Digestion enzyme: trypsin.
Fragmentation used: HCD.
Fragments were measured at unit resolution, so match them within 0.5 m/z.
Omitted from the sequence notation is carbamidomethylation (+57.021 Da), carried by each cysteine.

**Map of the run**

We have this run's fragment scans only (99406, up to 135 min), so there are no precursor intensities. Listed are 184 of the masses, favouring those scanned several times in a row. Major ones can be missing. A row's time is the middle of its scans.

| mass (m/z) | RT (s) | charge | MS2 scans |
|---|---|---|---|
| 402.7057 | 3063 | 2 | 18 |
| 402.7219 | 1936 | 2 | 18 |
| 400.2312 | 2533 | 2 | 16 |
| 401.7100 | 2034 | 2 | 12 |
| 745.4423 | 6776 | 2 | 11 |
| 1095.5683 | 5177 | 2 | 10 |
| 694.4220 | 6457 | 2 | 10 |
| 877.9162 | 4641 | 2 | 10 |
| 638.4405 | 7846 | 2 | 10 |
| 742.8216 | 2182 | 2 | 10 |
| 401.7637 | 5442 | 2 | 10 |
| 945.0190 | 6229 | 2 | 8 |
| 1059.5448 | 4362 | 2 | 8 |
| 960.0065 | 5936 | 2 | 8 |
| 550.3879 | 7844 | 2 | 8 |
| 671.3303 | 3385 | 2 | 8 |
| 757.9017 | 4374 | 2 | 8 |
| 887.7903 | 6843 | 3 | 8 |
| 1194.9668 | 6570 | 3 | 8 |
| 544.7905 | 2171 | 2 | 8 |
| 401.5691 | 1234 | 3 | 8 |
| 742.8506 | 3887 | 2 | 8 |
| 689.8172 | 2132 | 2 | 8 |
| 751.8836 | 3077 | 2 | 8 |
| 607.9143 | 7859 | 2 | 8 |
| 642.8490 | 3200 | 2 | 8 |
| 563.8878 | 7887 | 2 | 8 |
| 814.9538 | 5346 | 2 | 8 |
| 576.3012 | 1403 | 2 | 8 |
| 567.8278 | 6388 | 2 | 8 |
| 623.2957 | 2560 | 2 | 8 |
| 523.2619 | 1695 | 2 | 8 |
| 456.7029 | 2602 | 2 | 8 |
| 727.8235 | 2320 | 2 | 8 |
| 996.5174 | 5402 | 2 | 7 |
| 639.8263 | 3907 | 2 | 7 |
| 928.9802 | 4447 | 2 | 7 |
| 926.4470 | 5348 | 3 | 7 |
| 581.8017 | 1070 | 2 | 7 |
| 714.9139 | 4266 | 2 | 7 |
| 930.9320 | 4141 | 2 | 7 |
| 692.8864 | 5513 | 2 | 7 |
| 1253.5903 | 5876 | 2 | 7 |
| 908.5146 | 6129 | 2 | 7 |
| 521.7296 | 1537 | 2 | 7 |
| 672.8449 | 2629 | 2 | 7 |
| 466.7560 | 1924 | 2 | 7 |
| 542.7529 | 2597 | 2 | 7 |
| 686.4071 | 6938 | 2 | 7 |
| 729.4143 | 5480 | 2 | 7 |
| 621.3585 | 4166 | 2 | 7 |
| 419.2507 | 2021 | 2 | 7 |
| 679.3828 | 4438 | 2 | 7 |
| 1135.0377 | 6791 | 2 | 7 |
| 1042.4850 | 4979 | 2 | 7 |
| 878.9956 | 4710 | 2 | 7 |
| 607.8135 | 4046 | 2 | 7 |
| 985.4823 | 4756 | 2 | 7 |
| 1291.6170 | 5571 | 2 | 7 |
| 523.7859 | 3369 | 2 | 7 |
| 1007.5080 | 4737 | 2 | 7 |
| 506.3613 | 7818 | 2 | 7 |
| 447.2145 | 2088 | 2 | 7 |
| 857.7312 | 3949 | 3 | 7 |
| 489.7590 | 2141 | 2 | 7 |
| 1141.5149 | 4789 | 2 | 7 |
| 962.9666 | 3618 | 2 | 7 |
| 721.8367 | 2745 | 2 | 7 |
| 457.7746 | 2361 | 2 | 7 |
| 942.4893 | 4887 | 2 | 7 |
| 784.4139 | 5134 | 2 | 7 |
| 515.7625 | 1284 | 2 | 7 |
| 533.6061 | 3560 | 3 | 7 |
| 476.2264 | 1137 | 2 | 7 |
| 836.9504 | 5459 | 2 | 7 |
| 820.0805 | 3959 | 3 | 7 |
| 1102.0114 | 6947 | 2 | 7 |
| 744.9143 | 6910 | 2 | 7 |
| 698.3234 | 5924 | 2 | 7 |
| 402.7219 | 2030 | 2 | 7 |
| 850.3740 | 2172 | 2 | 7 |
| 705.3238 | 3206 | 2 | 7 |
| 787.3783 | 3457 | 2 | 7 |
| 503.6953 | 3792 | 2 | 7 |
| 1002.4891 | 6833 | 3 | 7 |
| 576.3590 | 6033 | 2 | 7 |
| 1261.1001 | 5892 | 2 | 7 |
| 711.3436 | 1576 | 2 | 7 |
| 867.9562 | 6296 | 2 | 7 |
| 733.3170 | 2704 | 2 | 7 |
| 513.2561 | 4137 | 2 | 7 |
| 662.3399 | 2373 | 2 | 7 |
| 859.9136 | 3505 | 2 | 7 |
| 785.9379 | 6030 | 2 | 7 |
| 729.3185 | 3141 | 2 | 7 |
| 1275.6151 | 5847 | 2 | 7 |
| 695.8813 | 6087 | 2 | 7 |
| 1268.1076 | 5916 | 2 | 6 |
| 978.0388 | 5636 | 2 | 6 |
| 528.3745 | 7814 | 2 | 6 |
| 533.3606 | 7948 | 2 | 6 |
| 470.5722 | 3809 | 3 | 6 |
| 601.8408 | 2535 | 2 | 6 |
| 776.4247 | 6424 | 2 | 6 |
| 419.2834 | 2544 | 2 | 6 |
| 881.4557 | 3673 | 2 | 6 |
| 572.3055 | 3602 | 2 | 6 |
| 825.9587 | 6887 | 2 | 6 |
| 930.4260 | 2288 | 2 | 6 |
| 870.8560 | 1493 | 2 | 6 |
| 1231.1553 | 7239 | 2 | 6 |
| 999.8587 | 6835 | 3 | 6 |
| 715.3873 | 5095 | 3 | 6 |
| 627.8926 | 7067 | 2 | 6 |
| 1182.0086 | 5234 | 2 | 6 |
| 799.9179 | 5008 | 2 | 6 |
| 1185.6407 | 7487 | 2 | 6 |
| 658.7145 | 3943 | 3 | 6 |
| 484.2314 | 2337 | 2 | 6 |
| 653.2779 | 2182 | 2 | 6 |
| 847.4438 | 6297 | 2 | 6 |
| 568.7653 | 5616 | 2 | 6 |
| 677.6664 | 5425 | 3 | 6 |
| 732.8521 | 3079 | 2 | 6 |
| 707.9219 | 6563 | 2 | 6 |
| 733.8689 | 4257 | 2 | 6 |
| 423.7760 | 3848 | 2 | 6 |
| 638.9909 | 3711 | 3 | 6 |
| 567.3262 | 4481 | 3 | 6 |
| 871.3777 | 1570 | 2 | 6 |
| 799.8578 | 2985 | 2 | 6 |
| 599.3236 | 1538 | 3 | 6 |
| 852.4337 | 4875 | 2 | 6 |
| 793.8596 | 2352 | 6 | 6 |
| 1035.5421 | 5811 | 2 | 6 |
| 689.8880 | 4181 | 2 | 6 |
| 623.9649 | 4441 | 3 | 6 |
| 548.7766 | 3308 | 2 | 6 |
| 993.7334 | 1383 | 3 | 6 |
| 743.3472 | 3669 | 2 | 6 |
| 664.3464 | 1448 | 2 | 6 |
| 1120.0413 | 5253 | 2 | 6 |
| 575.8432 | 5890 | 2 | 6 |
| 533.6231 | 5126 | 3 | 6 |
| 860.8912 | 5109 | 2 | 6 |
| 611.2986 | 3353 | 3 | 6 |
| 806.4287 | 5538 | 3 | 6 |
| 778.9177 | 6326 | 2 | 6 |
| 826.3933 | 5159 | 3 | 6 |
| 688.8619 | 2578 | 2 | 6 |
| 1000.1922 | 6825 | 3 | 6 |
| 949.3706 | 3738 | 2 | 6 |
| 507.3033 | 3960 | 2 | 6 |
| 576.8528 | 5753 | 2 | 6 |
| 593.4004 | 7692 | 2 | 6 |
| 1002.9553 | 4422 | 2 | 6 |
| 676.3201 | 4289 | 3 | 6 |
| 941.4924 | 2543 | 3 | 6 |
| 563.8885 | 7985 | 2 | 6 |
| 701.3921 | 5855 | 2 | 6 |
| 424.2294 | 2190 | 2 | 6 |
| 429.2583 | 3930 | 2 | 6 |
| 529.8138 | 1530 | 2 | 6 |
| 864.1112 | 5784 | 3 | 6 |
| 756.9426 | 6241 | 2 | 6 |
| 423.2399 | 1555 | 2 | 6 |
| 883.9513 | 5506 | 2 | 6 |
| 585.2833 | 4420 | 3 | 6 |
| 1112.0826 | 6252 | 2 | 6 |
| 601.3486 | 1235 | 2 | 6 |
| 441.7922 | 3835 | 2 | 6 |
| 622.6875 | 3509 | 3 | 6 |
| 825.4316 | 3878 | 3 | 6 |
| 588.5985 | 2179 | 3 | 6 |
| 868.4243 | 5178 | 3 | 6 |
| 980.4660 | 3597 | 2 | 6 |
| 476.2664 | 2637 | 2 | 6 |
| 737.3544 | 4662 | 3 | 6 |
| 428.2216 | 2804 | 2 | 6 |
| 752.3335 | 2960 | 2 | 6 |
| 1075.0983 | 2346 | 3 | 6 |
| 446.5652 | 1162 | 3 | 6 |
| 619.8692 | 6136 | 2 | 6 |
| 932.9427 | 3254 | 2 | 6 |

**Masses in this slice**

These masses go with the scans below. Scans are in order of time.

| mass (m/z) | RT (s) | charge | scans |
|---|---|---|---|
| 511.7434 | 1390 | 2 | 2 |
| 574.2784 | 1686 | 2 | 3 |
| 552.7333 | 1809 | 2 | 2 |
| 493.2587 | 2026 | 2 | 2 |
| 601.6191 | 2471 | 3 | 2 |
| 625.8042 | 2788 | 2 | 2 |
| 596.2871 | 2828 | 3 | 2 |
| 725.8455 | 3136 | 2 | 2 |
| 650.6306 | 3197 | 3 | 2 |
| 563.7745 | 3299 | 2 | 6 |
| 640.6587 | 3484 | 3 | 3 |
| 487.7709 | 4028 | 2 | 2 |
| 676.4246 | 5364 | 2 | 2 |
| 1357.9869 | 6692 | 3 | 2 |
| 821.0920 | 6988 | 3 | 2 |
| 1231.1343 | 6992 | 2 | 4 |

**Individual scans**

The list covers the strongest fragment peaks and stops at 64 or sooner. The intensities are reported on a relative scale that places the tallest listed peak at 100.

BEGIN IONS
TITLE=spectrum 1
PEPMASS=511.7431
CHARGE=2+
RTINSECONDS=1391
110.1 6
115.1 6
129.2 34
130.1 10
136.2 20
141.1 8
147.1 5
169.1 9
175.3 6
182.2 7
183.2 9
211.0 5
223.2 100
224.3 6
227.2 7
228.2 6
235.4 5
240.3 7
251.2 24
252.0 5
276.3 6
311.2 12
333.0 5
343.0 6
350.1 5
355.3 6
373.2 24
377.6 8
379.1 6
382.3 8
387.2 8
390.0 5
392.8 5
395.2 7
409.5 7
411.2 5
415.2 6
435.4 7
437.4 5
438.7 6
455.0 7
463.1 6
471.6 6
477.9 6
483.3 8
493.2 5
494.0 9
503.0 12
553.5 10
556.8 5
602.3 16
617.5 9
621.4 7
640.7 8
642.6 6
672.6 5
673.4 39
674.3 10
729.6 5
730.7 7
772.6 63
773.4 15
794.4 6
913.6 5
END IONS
Annotation: 147.1 [y1 +K], 276.3 [y2 +E], 373.2 [y3 +P], 602.3 [y5 +ND], 673.4 [y6 +A], 772.6 [y7 +V], 251.2 [b2 +SY], 350.1 [b3 +V], 129.2 [y1-H2O], 355.3 [y3-H2O], 223.2 [a2], 503.0 [precursor-H2O²⁺], 136.2 [imm. Y], 674.3 [y6 M+1], 773.4 [y7 M+1]
Match: SYVANDPEK (99%)

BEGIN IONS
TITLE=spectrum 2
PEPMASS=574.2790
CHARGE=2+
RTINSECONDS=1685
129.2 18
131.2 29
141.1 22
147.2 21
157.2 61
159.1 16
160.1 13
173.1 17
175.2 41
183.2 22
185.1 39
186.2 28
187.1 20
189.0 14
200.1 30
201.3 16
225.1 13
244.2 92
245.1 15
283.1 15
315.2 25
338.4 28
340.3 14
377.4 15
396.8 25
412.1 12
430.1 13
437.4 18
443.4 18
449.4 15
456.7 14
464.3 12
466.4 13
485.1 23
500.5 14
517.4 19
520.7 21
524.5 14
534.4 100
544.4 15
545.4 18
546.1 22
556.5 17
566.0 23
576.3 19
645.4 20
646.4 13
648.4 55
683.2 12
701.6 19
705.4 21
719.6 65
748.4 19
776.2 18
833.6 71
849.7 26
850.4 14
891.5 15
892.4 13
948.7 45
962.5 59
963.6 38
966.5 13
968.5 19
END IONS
Annotation: 175.2 [y1 +R], 437.4 [y3 +VY], 534.4 [y4 +P], 648.4 [y5 +N], 719.6 [y6 +A], 833.6 [y7 +N], 187.1 [b2 +AD], 244.2 [b3 +G], 315.2 [b4 +A], 157.2 [y1-H2O], 517.4 [y4-NH3], 159.1 [a2]
Match: ADGANANPVYR (99%)

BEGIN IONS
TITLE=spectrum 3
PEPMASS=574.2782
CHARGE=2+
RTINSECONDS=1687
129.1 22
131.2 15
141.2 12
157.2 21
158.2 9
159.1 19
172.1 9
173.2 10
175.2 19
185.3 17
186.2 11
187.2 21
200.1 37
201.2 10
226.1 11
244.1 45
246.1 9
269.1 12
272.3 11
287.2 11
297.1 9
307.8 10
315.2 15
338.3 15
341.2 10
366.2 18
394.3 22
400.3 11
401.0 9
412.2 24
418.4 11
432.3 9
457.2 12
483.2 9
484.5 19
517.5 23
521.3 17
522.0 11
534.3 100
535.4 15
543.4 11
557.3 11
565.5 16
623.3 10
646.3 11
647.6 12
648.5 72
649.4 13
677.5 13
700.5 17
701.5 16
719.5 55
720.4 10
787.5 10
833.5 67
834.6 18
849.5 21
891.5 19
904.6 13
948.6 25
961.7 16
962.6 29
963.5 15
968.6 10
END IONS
Same precursor as scan 2 and at about the same time. Recurring here: scan 2's b2, b3, b4, y1, y4, y5, y6 and y7.
Annotation: 175.2 [y1 +R], 338.3 [y2 +Y], 534.3 [y4 +PV], 648.5 [y5 +N], 719.5 [y6 +A], 833.5 [y7 +N], 904.6 [y8 +A], 961.7 [y9 +G], 187.2 [b2 +AD], 244.1 [b3 +G], 315.2 [b4 +A], 157.2 [y1-H2O], 226.1 [b3-H2O], 297.1 [b4-H2O], 483.2 [b6-NH3], 159.1 [a2], 287.2 [a4], 565.5 [precursor-H2O²⁺], 535.4 [y4 M+1], 649.4 [y5 M+1], 720.4 [y6 M+1], 834.6 [y7 M+1]
Match: ADGANANPVYR (99%)

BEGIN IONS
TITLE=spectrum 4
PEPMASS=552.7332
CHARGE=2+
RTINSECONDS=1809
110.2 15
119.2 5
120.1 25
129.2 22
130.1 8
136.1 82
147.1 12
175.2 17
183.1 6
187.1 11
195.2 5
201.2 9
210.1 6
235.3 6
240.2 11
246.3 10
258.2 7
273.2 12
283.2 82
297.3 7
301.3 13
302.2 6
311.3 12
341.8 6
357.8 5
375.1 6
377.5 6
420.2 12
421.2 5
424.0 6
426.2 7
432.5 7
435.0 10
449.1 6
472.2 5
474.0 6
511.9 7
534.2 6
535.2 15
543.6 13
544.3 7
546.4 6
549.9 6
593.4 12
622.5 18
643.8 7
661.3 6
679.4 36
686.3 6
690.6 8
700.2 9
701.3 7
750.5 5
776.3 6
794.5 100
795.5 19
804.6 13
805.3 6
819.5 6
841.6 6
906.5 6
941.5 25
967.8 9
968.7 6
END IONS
Annotation: 175.2 [y1 +R], 420.2 [y4 +ASS], 535.2 [y5 +D], 622.5 [y6 +S], 679.4 [y7 +G], 794.5 [y8 +D], 941.5 [y9 +F], 311.3 [b2 +YF], 426.2 [b3 +D], 661.3 [y7-H2O], 776.3 [y8-H2O], 283.2 [a2], 120.1 [imm. F], 795.5 [y8 M+1]
Match: YFDGSDASSR (99%)

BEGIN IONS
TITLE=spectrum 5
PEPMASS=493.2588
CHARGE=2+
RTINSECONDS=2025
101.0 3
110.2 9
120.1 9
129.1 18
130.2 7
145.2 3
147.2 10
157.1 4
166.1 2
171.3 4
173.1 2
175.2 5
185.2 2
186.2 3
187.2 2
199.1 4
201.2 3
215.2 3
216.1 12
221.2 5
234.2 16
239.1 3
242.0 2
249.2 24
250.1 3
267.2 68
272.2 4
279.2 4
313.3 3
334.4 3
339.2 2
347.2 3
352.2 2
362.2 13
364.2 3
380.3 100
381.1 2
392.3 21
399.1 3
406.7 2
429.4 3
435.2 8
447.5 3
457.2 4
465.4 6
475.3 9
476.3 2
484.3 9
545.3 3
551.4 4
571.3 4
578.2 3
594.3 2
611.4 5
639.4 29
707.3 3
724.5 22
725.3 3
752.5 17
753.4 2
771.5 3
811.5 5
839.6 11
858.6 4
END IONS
Annotation: 147.2 [y1 +K], 234.2 [y2 +S], 551.4 [y5 +GFI], 435.2 [b3 +RYD], 639.4 [b5 +GF], 752.5 [b6 +I], 839.6 [b7 +S], 216.1 [y2-H2O], 267.2 [y5-H2O²⁺], 475.3 [b4-NH3], 611.4 [a5], 724.5 [a6], 129.1 [y1-H2O or a1], 484.3 [precursor-H2O²⁺], 120.1 [imm. F], 753.4 [b6 M+1]
Match: RYDGFISK (95%)

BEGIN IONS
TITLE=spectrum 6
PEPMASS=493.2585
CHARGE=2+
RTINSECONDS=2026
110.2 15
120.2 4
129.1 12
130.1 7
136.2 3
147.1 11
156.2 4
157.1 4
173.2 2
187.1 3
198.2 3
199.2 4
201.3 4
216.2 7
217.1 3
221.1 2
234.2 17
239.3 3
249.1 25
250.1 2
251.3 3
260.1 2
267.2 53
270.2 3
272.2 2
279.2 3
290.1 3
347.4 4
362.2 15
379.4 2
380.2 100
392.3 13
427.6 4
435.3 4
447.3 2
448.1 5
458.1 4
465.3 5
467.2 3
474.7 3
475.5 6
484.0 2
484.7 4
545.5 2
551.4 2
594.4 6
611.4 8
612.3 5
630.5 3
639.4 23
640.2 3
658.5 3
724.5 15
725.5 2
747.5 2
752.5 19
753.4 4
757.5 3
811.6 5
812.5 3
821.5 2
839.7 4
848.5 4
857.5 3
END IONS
Same precursor as scan 5 and at about the same time. Recurring here: scan 5's b3, b5, b6, y1, y2 and y5.
Annotation: 147.1 [y1 +K], 234.2 [y2 +S], 347.4 [y3 +I], 551.4 [y5 +GF], 435.3 [b3 +RYD], 639.4 [b5 +GF], 752.5 [b6 +I], 216.2 [y2-H2O], 267.2 [y5-H2O²⁺], 821.5 [b7-H2O], 611.4 [a5], 724.5 [a6], 129.1 [a1 or y1-H2O], 120.2 [imm. F], 136.2 [imm. Y], 640.2 [b5 M+1], 753.4 [b6 M+1]
Match: RYDGFISK (95%)

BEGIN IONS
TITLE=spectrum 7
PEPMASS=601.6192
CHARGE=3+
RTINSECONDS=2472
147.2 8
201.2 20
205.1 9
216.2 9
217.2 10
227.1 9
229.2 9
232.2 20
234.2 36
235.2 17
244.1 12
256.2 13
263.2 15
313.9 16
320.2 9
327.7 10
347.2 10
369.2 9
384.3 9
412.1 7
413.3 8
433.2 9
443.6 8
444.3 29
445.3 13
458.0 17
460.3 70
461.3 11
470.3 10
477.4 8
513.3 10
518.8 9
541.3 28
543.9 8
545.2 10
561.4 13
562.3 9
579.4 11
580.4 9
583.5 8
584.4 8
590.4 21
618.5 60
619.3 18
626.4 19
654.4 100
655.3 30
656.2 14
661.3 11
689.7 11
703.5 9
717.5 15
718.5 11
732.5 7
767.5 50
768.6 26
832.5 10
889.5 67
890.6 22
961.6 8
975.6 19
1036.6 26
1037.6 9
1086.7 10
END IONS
Annotation: 147.2 [y1 +K], 234.2 [y2 +S], 460.3 [y4 +PE], 561.4 [y5 +T], 618.5 [y6 +G], 717.5 [y7 +V], 832.5 [y8 +D], 889.5 [y9 +G], 1036.6 [y10 +M(ox)], 518.8 [y10²⁺], 205.1 [b2 +M(ox)G], 413.3 [b4 +HA], 470.3 [b5 +G], 541.3 [b6 +A], 654.4 [b7 +I], 327.7 [b7²⁺], 767.5 [b8 +I], 384.3 [b8²⁺], 458.0 [b9²⁺ +M(ox)], 1086.7 [b11 +GD], 543.9 [b11²⁺], 217.2 [y2-NH3], 477.4 [b10-H2O²⁺], 626.4 [a7], 461.3 [y4 M+1], 619.3 [y6 M+1], 655.3 [b7 M+1], 768.6 [b8 M+1], 890.6 [y9 M+1], 1037.6 [y10 M+1]
Match: M(ox)GHAGAIIM(ox)GDVGTPESK (99%)

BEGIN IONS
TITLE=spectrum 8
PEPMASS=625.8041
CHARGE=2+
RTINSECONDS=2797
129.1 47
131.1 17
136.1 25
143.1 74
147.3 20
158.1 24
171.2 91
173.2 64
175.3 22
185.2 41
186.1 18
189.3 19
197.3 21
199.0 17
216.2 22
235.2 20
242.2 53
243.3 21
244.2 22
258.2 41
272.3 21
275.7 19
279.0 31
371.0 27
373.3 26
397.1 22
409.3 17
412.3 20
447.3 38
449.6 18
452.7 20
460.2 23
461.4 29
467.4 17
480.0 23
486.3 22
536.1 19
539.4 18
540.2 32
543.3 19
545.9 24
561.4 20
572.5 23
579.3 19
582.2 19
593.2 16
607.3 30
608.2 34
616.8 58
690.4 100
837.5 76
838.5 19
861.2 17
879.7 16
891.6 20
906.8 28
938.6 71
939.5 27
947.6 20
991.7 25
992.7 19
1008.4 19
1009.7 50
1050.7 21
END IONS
Annotation: 147.3 [y1 +K], 447.3 [y5], 690.4 [y8 +GGE], 837.5 [y9 +F], 938.6 [y10 +T], 1009.7 [y11 +A], 171.2 [b2 +GL], 242.2 [b3 +A], 561.4 [b6 +ATF], 129.1 [y1-H2O], 373.3 [y4-NH3], 543.3 [b6-H2O], 143.1 [a2], 616.8 [precursor-H2O²⁺], 838.5 [y9 M+1], 939.5 [y10 M+1]
Match: GLAATFGGEGGGEK (99%)

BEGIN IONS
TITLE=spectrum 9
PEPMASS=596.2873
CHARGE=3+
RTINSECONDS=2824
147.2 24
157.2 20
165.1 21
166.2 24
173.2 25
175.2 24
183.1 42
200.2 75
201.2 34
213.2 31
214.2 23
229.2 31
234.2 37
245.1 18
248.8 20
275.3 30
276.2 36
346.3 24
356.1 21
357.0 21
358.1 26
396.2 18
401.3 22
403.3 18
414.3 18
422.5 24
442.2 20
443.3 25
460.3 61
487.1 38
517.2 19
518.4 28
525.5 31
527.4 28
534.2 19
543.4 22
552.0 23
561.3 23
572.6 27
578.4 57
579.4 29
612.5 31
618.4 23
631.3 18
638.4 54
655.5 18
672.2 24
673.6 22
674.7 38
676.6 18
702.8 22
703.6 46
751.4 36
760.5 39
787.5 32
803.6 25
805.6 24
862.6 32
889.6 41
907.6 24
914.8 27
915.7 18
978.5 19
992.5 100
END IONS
Relative to scan 7, this peptide measures about 16.00 Da lighter. The peaks in common include that scan's y1, y2, y4, y5, y6 and y9. Moved by the same mass: scan 7's b6 to 525.5, b7 to 638.4, b8 to 751.4.
Annotation: 147.2 [y1 +K], 234.2 [y2 +S], 460.3 [y4 +PE], 561.3 [y5 +T], 618.4 [y6 +G], 889.6 [y9 +GDV], 525.5 [b6], 638.4 [b7 +I], 751.4 [b8 +I], 443.3 [y4-NH3], 543.4 [y5-H2O], 655.5 [b14-H2O²⁺]
Match: MGHAGAIIM(ox)GDVGTPESK (99%)

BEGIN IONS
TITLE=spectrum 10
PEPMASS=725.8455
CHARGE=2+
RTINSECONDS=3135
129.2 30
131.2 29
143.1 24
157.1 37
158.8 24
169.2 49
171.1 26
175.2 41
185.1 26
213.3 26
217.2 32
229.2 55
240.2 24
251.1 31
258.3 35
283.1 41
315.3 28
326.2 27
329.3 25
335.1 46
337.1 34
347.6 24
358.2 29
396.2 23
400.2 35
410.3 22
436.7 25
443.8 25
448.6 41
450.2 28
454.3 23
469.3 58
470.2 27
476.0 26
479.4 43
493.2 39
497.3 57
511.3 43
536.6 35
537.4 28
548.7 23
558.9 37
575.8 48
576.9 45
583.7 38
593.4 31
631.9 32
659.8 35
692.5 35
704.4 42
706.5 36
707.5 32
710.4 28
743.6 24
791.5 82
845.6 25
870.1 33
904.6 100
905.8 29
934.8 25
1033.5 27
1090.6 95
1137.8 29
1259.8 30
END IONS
Annotation: 175.2 [y1 +R], 450.2 [y3 +DC], 692.5 [y5 +LE], 791.5 [y6 +V], 396.2 [y6²⁺], 904.6 [y7 +I], 1033.5 [y8 +E], 1090.6 [y9 +G], 157.1 [y1-H2O], 443.8 [y7-H2O²⁺], 400.2 [b5-H2O], 131.2 [a2]
Match: ASTTGEIVLEDCR (99%)

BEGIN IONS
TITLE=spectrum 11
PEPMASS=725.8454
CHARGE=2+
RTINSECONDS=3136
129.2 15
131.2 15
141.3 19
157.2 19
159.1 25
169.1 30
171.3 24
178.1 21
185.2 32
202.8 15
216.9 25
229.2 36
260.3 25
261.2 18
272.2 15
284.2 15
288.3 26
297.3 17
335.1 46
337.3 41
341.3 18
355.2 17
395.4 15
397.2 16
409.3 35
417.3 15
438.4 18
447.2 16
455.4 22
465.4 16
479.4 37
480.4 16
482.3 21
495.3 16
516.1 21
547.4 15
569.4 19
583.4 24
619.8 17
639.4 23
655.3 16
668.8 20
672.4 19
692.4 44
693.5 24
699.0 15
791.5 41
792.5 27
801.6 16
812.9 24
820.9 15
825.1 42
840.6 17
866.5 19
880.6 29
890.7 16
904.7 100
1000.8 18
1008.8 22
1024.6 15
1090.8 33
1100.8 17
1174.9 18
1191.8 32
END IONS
The same precursor as scan 10 and at about the same time. Shared peaks include scan 10's y5, y6, y7 and y9.
Annotation: 335.1 [y2 +CR], 692.4 [y5 +LED], 791.5 [y6 +V], 904.7 [y7 +I], 1090.8 [y9 +GE], 1191.8 [y10 +T], 159.1 [b2 +AS], 260.3 [b3 +T], 547.4 [b6 +TGE], 157.2 [y1-H2O], 141.3 [b2-H2O], 131.2 [a2], 693.5 [y5 M+1], 792.5 [y6 M+1]
Match: ASTTGEIVLEDCR (98%)

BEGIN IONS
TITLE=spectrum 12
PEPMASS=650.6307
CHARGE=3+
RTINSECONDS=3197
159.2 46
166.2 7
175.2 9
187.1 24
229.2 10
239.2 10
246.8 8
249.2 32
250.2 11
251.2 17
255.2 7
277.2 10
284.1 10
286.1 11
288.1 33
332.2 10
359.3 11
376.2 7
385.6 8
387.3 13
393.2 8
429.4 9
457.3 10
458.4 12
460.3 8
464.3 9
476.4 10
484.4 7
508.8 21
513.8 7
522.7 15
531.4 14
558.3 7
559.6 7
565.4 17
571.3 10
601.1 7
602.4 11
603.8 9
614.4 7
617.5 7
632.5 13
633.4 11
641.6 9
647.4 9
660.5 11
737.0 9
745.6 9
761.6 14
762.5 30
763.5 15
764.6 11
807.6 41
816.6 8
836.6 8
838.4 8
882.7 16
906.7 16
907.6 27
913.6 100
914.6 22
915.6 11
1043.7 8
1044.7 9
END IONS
Annotation: 166.2 [b4²⁺], 460.3 [b5 +E], 617.5 [b13²⁺], 602.4 [b7 or y6-H2O]
Match: ATGTEAAGTEQSEPAQTETA (35%)

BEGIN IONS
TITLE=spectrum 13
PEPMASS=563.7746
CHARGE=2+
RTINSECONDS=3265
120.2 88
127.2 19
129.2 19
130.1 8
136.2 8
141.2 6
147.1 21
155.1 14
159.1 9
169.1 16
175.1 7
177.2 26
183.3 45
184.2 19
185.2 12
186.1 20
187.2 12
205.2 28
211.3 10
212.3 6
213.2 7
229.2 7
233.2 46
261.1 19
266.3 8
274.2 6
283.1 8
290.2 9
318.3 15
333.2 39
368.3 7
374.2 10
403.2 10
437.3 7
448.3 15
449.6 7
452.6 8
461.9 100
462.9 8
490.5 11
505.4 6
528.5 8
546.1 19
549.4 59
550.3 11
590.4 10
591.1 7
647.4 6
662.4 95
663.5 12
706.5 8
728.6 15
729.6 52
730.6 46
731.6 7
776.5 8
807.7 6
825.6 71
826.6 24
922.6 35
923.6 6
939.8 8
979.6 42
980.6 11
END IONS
Annotation: 147.1 [y1 +K], 333.2 [y3 +GE], 448.3 [y4 +D], 549.4 [y5 +T], 662.4 [y6 +L], 825.6 [y7 +Y], 922.6 [y8 +P], 461.9 [y8²⁺], 979.6 [y9 +G], 490.5 [y9²⁺], 205.2 [b2 +FG], 129.2 [y1-H2O], 266.3 [y5-H2O²⁺], 776.5 [b7-H2O], 177.2 [a2], 274.2 [a3], 437.3 [a4], 136.2 [imm. Y], 550.3 [y5 M+1], 663.5 [y6 M+1], 826.6 [y7 M+1], 923.6 [y8 M+1], 980.6 [y9 M+1]
Match: FGPYLTDGEK (99%)

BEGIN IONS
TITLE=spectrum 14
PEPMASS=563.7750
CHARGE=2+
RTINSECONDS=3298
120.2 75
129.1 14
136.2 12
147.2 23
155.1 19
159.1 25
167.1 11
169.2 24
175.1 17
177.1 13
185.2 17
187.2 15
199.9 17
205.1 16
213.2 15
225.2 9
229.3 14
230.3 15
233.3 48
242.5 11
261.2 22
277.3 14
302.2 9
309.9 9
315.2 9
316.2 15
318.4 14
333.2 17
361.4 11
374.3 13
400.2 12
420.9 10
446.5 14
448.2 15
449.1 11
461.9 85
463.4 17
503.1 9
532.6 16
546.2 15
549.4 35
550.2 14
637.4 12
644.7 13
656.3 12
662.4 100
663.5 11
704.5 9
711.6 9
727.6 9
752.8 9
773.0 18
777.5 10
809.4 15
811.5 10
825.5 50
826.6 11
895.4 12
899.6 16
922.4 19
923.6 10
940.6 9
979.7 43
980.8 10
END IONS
Same precursor as scan 13. Shared peaks include that scan's y3, y4, y5, y6, y7, y8, y8²⁺ and y9.
Annotation: 147.2 [y1 +K], 333.2 [y3 +GE], 448.2 [y4 +D], 549.4 [y5 +T], 662.4 [y6 +L], 825.5 [y7 +Y], 922.4 [y8 +P], 461.9 [y8²⁺], 979.7 [y9 +G], 205.1 [b2 +FG], 302.2 [b3 +P], 129.1 [y1-H2O], 316.2 [y3-NH3], 187.2 [b2-H2O], 177.1 [a2], 136.2 [imm. Y], 550.2 [y5 M+1], 663.5 [y6 M+1], 826.6 [y7 M+1], 923.6 [y8 M+1], 980.8 [y9 M+1]
Match: FGPYLTDGEK (99%)

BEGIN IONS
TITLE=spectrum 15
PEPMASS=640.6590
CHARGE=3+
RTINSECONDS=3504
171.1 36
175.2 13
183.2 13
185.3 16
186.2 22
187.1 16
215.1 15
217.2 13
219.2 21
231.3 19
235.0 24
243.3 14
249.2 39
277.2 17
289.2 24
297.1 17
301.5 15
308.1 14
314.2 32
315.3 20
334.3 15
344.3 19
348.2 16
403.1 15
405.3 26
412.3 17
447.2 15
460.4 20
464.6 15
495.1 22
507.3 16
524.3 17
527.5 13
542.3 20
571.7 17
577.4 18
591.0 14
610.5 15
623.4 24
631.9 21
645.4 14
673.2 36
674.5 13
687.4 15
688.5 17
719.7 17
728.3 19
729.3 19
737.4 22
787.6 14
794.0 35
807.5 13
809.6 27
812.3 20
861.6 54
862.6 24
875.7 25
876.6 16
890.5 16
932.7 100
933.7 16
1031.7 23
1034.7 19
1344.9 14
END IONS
Annotation: 405.3 [y4], 542.3 [y5 +H], 861.6 [y8 +GYV], 932.7 [y9 +A], 1031.7 [y10 +V], 1344.9 [y13 +GQQ], 673.2 [y13²⁺], 737.4 [y14²⁺ +E], 794.0 [y15²⁺ +L], 875.7 [y16²⁺ +Y], 171.1 [b2 +VA], 334.3 [b3 +Y], 447.2 [b4 +L], 495.1 [b9²⁺], 186.2 [y2-H2O], 524.3 [y5-H2O], 623.4 [y6-H2O], 862.6 [y8 M+1], 933.7 [y9 M+1]
Match: VAYLEGQQVAGYVHSNGK (99%)

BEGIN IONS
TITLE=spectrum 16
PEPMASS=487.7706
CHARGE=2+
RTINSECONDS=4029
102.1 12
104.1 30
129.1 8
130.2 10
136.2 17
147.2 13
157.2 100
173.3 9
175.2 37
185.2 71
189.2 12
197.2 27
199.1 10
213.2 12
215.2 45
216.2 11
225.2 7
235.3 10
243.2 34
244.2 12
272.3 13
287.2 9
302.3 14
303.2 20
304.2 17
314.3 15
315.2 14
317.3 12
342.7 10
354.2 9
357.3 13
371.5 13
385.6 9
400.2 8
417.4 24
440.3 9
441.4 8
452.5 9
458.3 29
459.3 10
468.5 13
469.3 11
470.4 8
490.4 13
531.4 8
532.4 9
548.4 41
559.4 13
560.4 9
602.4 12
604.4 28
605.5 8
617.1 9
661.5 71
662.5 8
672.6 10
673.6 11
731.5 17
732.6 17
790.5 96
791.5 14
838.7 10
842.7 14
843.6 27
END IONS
Annotation: 175.2 [y1 +R], 417.4 [y3 +IE], 548.4 [y4 +M], 661.5 [y5 +L], 790.5 [y6 +E], 452.5 [y7²⁺ +L], 185.2 [b2 +AL], 314.3 [b3 +E], 287.2 [y2-NH3], 157.2 [a2], 104.1 [imm. M], 662.5 [y5 M+1], 791.5 [y6 M+1]
Match: ALELMIER (99%)

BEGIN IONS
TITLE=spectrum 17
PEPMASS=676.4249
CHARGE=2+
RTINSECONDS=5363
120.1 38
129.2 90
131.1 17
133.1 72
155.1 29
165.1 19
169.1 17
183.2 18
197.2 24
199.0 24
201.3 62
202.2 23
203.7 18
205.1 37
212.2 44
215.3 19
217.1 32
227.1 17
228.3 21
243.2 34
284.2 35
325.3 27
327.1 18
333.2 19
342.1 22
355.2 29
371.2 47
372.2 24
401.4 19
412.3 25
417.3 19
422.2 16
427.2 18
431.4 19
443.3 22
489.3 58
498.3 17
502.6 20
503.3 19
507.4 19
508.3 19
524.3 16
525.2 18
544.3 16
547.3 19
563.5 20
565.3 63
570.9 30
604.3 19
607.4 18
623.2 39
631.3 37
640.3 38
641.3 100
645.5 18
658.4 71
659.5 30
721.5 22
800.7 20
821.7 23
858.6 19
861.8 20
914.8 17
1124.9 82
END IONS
Annotation: 658.4 [y6], 800.7 [y8 +AA], 1124.9 [y11 +PNL], 228.3 [b2 +KV], 325.3 [b3 +P], 623.2 [b6 +NLA], 422.2 [b4-NH3], 524.3 [a5], 659.5 [y6 M+1]
Match: KVPNLAALLTVGR (90%)

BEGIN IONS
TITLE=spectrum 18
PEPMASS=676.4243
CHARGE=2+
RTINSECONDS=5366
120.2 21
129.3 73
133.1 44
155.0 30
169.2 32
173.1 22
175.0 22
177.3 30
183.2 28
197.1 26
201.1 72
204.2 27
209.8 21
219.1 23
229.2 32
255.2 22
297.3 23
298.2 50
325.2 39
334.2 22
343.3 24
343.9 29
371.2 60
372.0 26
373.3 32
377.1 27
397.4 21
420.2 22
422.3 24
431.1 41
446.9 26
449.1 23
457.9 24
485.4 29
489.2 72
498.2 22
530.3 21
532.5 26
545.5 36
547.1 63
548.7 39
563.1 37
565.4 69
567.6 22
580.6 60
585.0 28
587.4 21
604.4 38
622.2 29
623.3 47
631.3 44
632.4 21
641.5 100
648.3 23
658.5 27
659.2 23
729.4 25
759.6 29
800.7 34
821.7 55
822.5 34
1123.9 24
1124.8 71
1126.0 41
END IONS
The same precursor as scan 17 and at about the same time. The peaks in common include scan 17's b3, b6, y6, y8 and y11.
Annotation: 175.0 [y1 +R], 545.5 [y5], 658.5 [y6 +L], 729.4 [y7 +A], 800.7 [y8 +A], 1124.8 [y11 +PNL], 563.1 [y11²⁺], 325.2 [b3 +KVP], 623.3 [b6 +NLA], 422.3 [b4-NH3], 297.3 [a3]
Match: KVPNLAALLTVGR (99%)

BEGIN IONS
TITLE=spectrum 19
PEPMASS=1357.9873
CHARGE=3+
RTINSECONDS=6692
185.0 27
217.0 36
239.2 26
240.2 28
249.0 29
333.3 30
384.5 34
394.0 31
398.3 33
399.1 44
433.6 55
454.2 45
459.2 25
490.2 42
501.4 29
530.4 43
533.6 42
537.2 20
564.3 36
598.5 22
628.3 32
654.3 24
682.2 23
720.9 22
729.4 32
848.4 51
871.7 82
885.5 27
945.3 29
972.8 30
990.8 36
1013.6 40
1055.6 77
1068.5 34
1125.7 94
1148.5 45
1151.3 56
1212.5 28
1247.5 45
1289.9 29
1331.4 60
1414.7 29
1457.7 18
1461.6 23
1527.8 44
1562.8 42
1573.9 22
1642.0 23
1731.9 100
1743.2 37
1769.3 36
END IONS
Annotation: no assignments
Match: unassigned

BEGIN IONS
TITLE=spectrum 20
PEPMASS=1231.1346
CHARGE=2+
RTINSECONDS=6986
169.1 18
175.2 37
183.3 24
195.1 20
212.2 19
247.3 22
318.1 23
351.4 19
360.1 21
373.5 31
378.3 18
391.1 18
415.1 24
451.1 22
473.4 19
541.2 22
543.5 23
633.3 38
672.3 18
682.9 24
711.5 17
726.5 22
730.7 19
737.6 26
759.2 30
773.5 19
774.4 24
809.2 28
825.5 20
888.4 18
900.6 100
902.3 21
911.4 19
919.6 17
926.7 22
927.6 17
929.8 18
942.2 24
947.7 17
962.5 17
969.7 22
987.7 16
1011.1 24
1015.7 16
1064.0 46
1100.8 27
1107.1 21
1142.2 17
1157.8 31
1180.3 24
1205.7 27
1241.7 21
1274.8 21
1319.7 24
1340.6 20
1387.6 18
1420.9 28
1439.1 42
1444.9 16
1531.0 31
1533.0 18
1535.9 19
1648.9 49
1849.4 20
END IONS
Annotation: 175.2 [y1 +R], 633.3 [y5], 900.6 [y8 +PGL], 1319.7 [y12], 1535.9 [y14 +DT], 1648.9 [y15 +I], 1157.8 [y22²⁺], 318.1 [b3 +FGL], 926.7 [b9]
Match: FGLPVVSLIDTQGAYPGLEAEER (99%)

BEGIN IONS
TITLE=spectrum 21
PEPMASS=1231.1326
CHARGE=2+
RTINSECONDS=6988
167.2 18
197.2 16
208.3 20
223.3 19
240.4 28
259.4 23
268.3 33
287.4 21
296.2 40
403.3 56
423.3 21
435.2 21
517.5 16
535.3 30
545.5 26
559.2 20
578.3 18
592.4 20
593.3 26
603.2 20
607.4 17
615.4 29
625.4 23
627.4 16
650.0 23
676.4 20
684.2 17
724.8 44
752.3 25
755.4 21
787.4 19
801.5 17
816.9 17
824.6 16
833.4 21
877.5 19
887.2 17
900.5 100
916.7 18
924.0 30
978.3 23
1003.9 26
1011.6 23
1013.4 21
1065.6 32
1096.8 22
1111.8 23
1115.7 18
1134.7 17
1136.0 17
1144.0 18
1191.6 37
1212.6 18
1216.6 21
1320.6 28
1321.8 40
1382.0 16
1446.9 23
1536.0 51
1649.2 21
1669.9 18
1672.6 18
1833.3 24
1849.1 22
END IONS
Annotation: 900.5 [y8], 1134.7 [y10 +AY], 1191.6 [y11 +G], 1536.0 [y14 +DTQ], 1849.1 [y17 +SLI], 615.4 [y5-H2O]
Match: FGLPVVSLIDTQGAYPGLEAEER (90%)

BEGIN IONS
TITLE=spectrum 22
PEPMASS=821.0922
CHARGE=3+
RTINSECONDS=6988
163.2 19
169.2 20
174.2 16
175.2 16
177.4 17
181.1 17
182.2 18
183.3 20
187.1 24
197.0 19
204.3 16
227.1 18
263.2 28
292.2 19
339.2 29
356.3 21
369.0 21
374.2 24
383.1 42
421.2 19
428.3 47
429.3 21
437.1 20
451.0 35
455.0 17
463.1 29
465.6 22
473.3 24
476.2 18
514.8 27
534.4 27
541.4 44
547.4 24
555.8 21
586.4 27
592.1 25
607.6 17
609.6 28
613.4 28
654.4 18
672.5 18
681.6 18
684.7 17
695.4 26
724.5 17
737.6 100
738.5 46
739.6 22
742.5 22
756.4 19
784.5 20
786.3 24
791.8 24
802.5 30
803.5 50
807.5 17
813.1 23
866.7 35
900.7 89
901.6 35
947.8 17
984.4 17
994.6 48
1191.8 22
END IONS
Annotation: 803.5 [y7], 900.7 [y8 +P], 451.0 [y8²⁺], 1191.8 [y11 +GAY], 613.4 [b6], 177.4 [a2], 901.6 [y8 M+1]
Match: FGLPVVSLIDTQGAYPGLEAEER (90%)

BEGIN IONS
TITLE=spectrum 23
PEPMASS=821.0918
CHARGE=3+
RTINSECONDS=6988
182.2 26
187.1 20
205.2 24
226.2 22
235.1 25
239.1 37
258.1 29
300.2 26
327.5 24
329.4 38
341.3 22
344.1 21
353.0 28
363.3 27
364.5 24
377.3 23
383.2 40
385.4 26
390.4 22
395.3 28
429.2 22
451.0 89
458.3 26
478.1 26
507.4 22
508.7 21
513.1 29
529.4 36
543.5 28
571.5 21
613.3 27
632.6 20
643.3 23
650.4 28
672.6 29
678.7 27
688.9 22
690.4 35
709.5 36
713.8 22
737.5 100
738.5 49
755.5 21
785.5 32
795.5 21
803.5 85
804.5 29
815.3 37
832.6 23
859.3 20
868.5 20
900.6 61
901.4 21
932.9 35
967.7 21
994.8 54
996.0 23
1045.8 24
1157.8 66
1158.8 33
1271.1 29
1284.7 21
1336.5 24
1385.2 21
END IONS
The same precursor as scan 22 and at about the same time. Recurring here: that scan's b6, y7, y8 and y8²⁺.
Annotation: 803.5 [y7], 900.6 [y8 +P], 451.0 [y8²⁺], 1157.8 [y22²⁺], 205.2 [b2 +FG], 613.3 [b6], 187.1 [b2-H2O], 300.2 [b3-H2O], 672.6 [a7], 815.3 [precursor-H2O³⁺], 804.5 [y7 M+1], 901.4 [y8 M+1]
Match: FGLPVVSLIDTQGAYPGLEAEER (90%)

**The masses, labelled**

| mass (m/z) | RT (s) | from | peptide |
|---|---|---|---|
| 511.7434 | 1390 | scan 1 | SYVANDPEK |
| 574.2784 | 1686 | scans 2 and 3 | ADGANANPVYR |
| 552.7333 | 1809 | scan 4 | YFDGSDASSR |
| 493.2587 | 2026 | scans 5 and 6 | RYDGFISK |
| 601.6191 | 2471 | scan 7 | M(ox)GHAGAIIM(ox)GDVGTPESK |
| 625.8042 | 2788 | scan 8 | GLAATFGGEGGGEK |
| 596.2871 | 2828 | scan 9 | MGHAGAIIM(ox)GDVGTPESK |
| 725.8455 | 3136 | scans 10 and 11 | ASTTGEIVLEDCR |
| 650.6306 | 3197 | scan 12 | ATGTEAAGTEQSEPAQTETA (only a guess) |
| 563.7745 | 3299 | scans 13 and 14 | FGPYLTDGEK |
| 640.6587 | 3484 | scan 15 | VAYLEGQQVAGYVHSNGK |
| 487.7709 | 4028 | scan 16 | ALELMIER |
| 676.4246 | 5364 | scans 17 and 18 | KVPNLAALLTVGR |
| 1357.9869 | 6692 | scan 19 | no label |
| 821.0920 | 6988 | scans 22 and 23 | FGLPVVSLIDTQGAYPGLEAEER |
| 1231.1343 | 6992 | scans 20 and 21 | FGLPVVSLIDTQGAYPGLEAEER |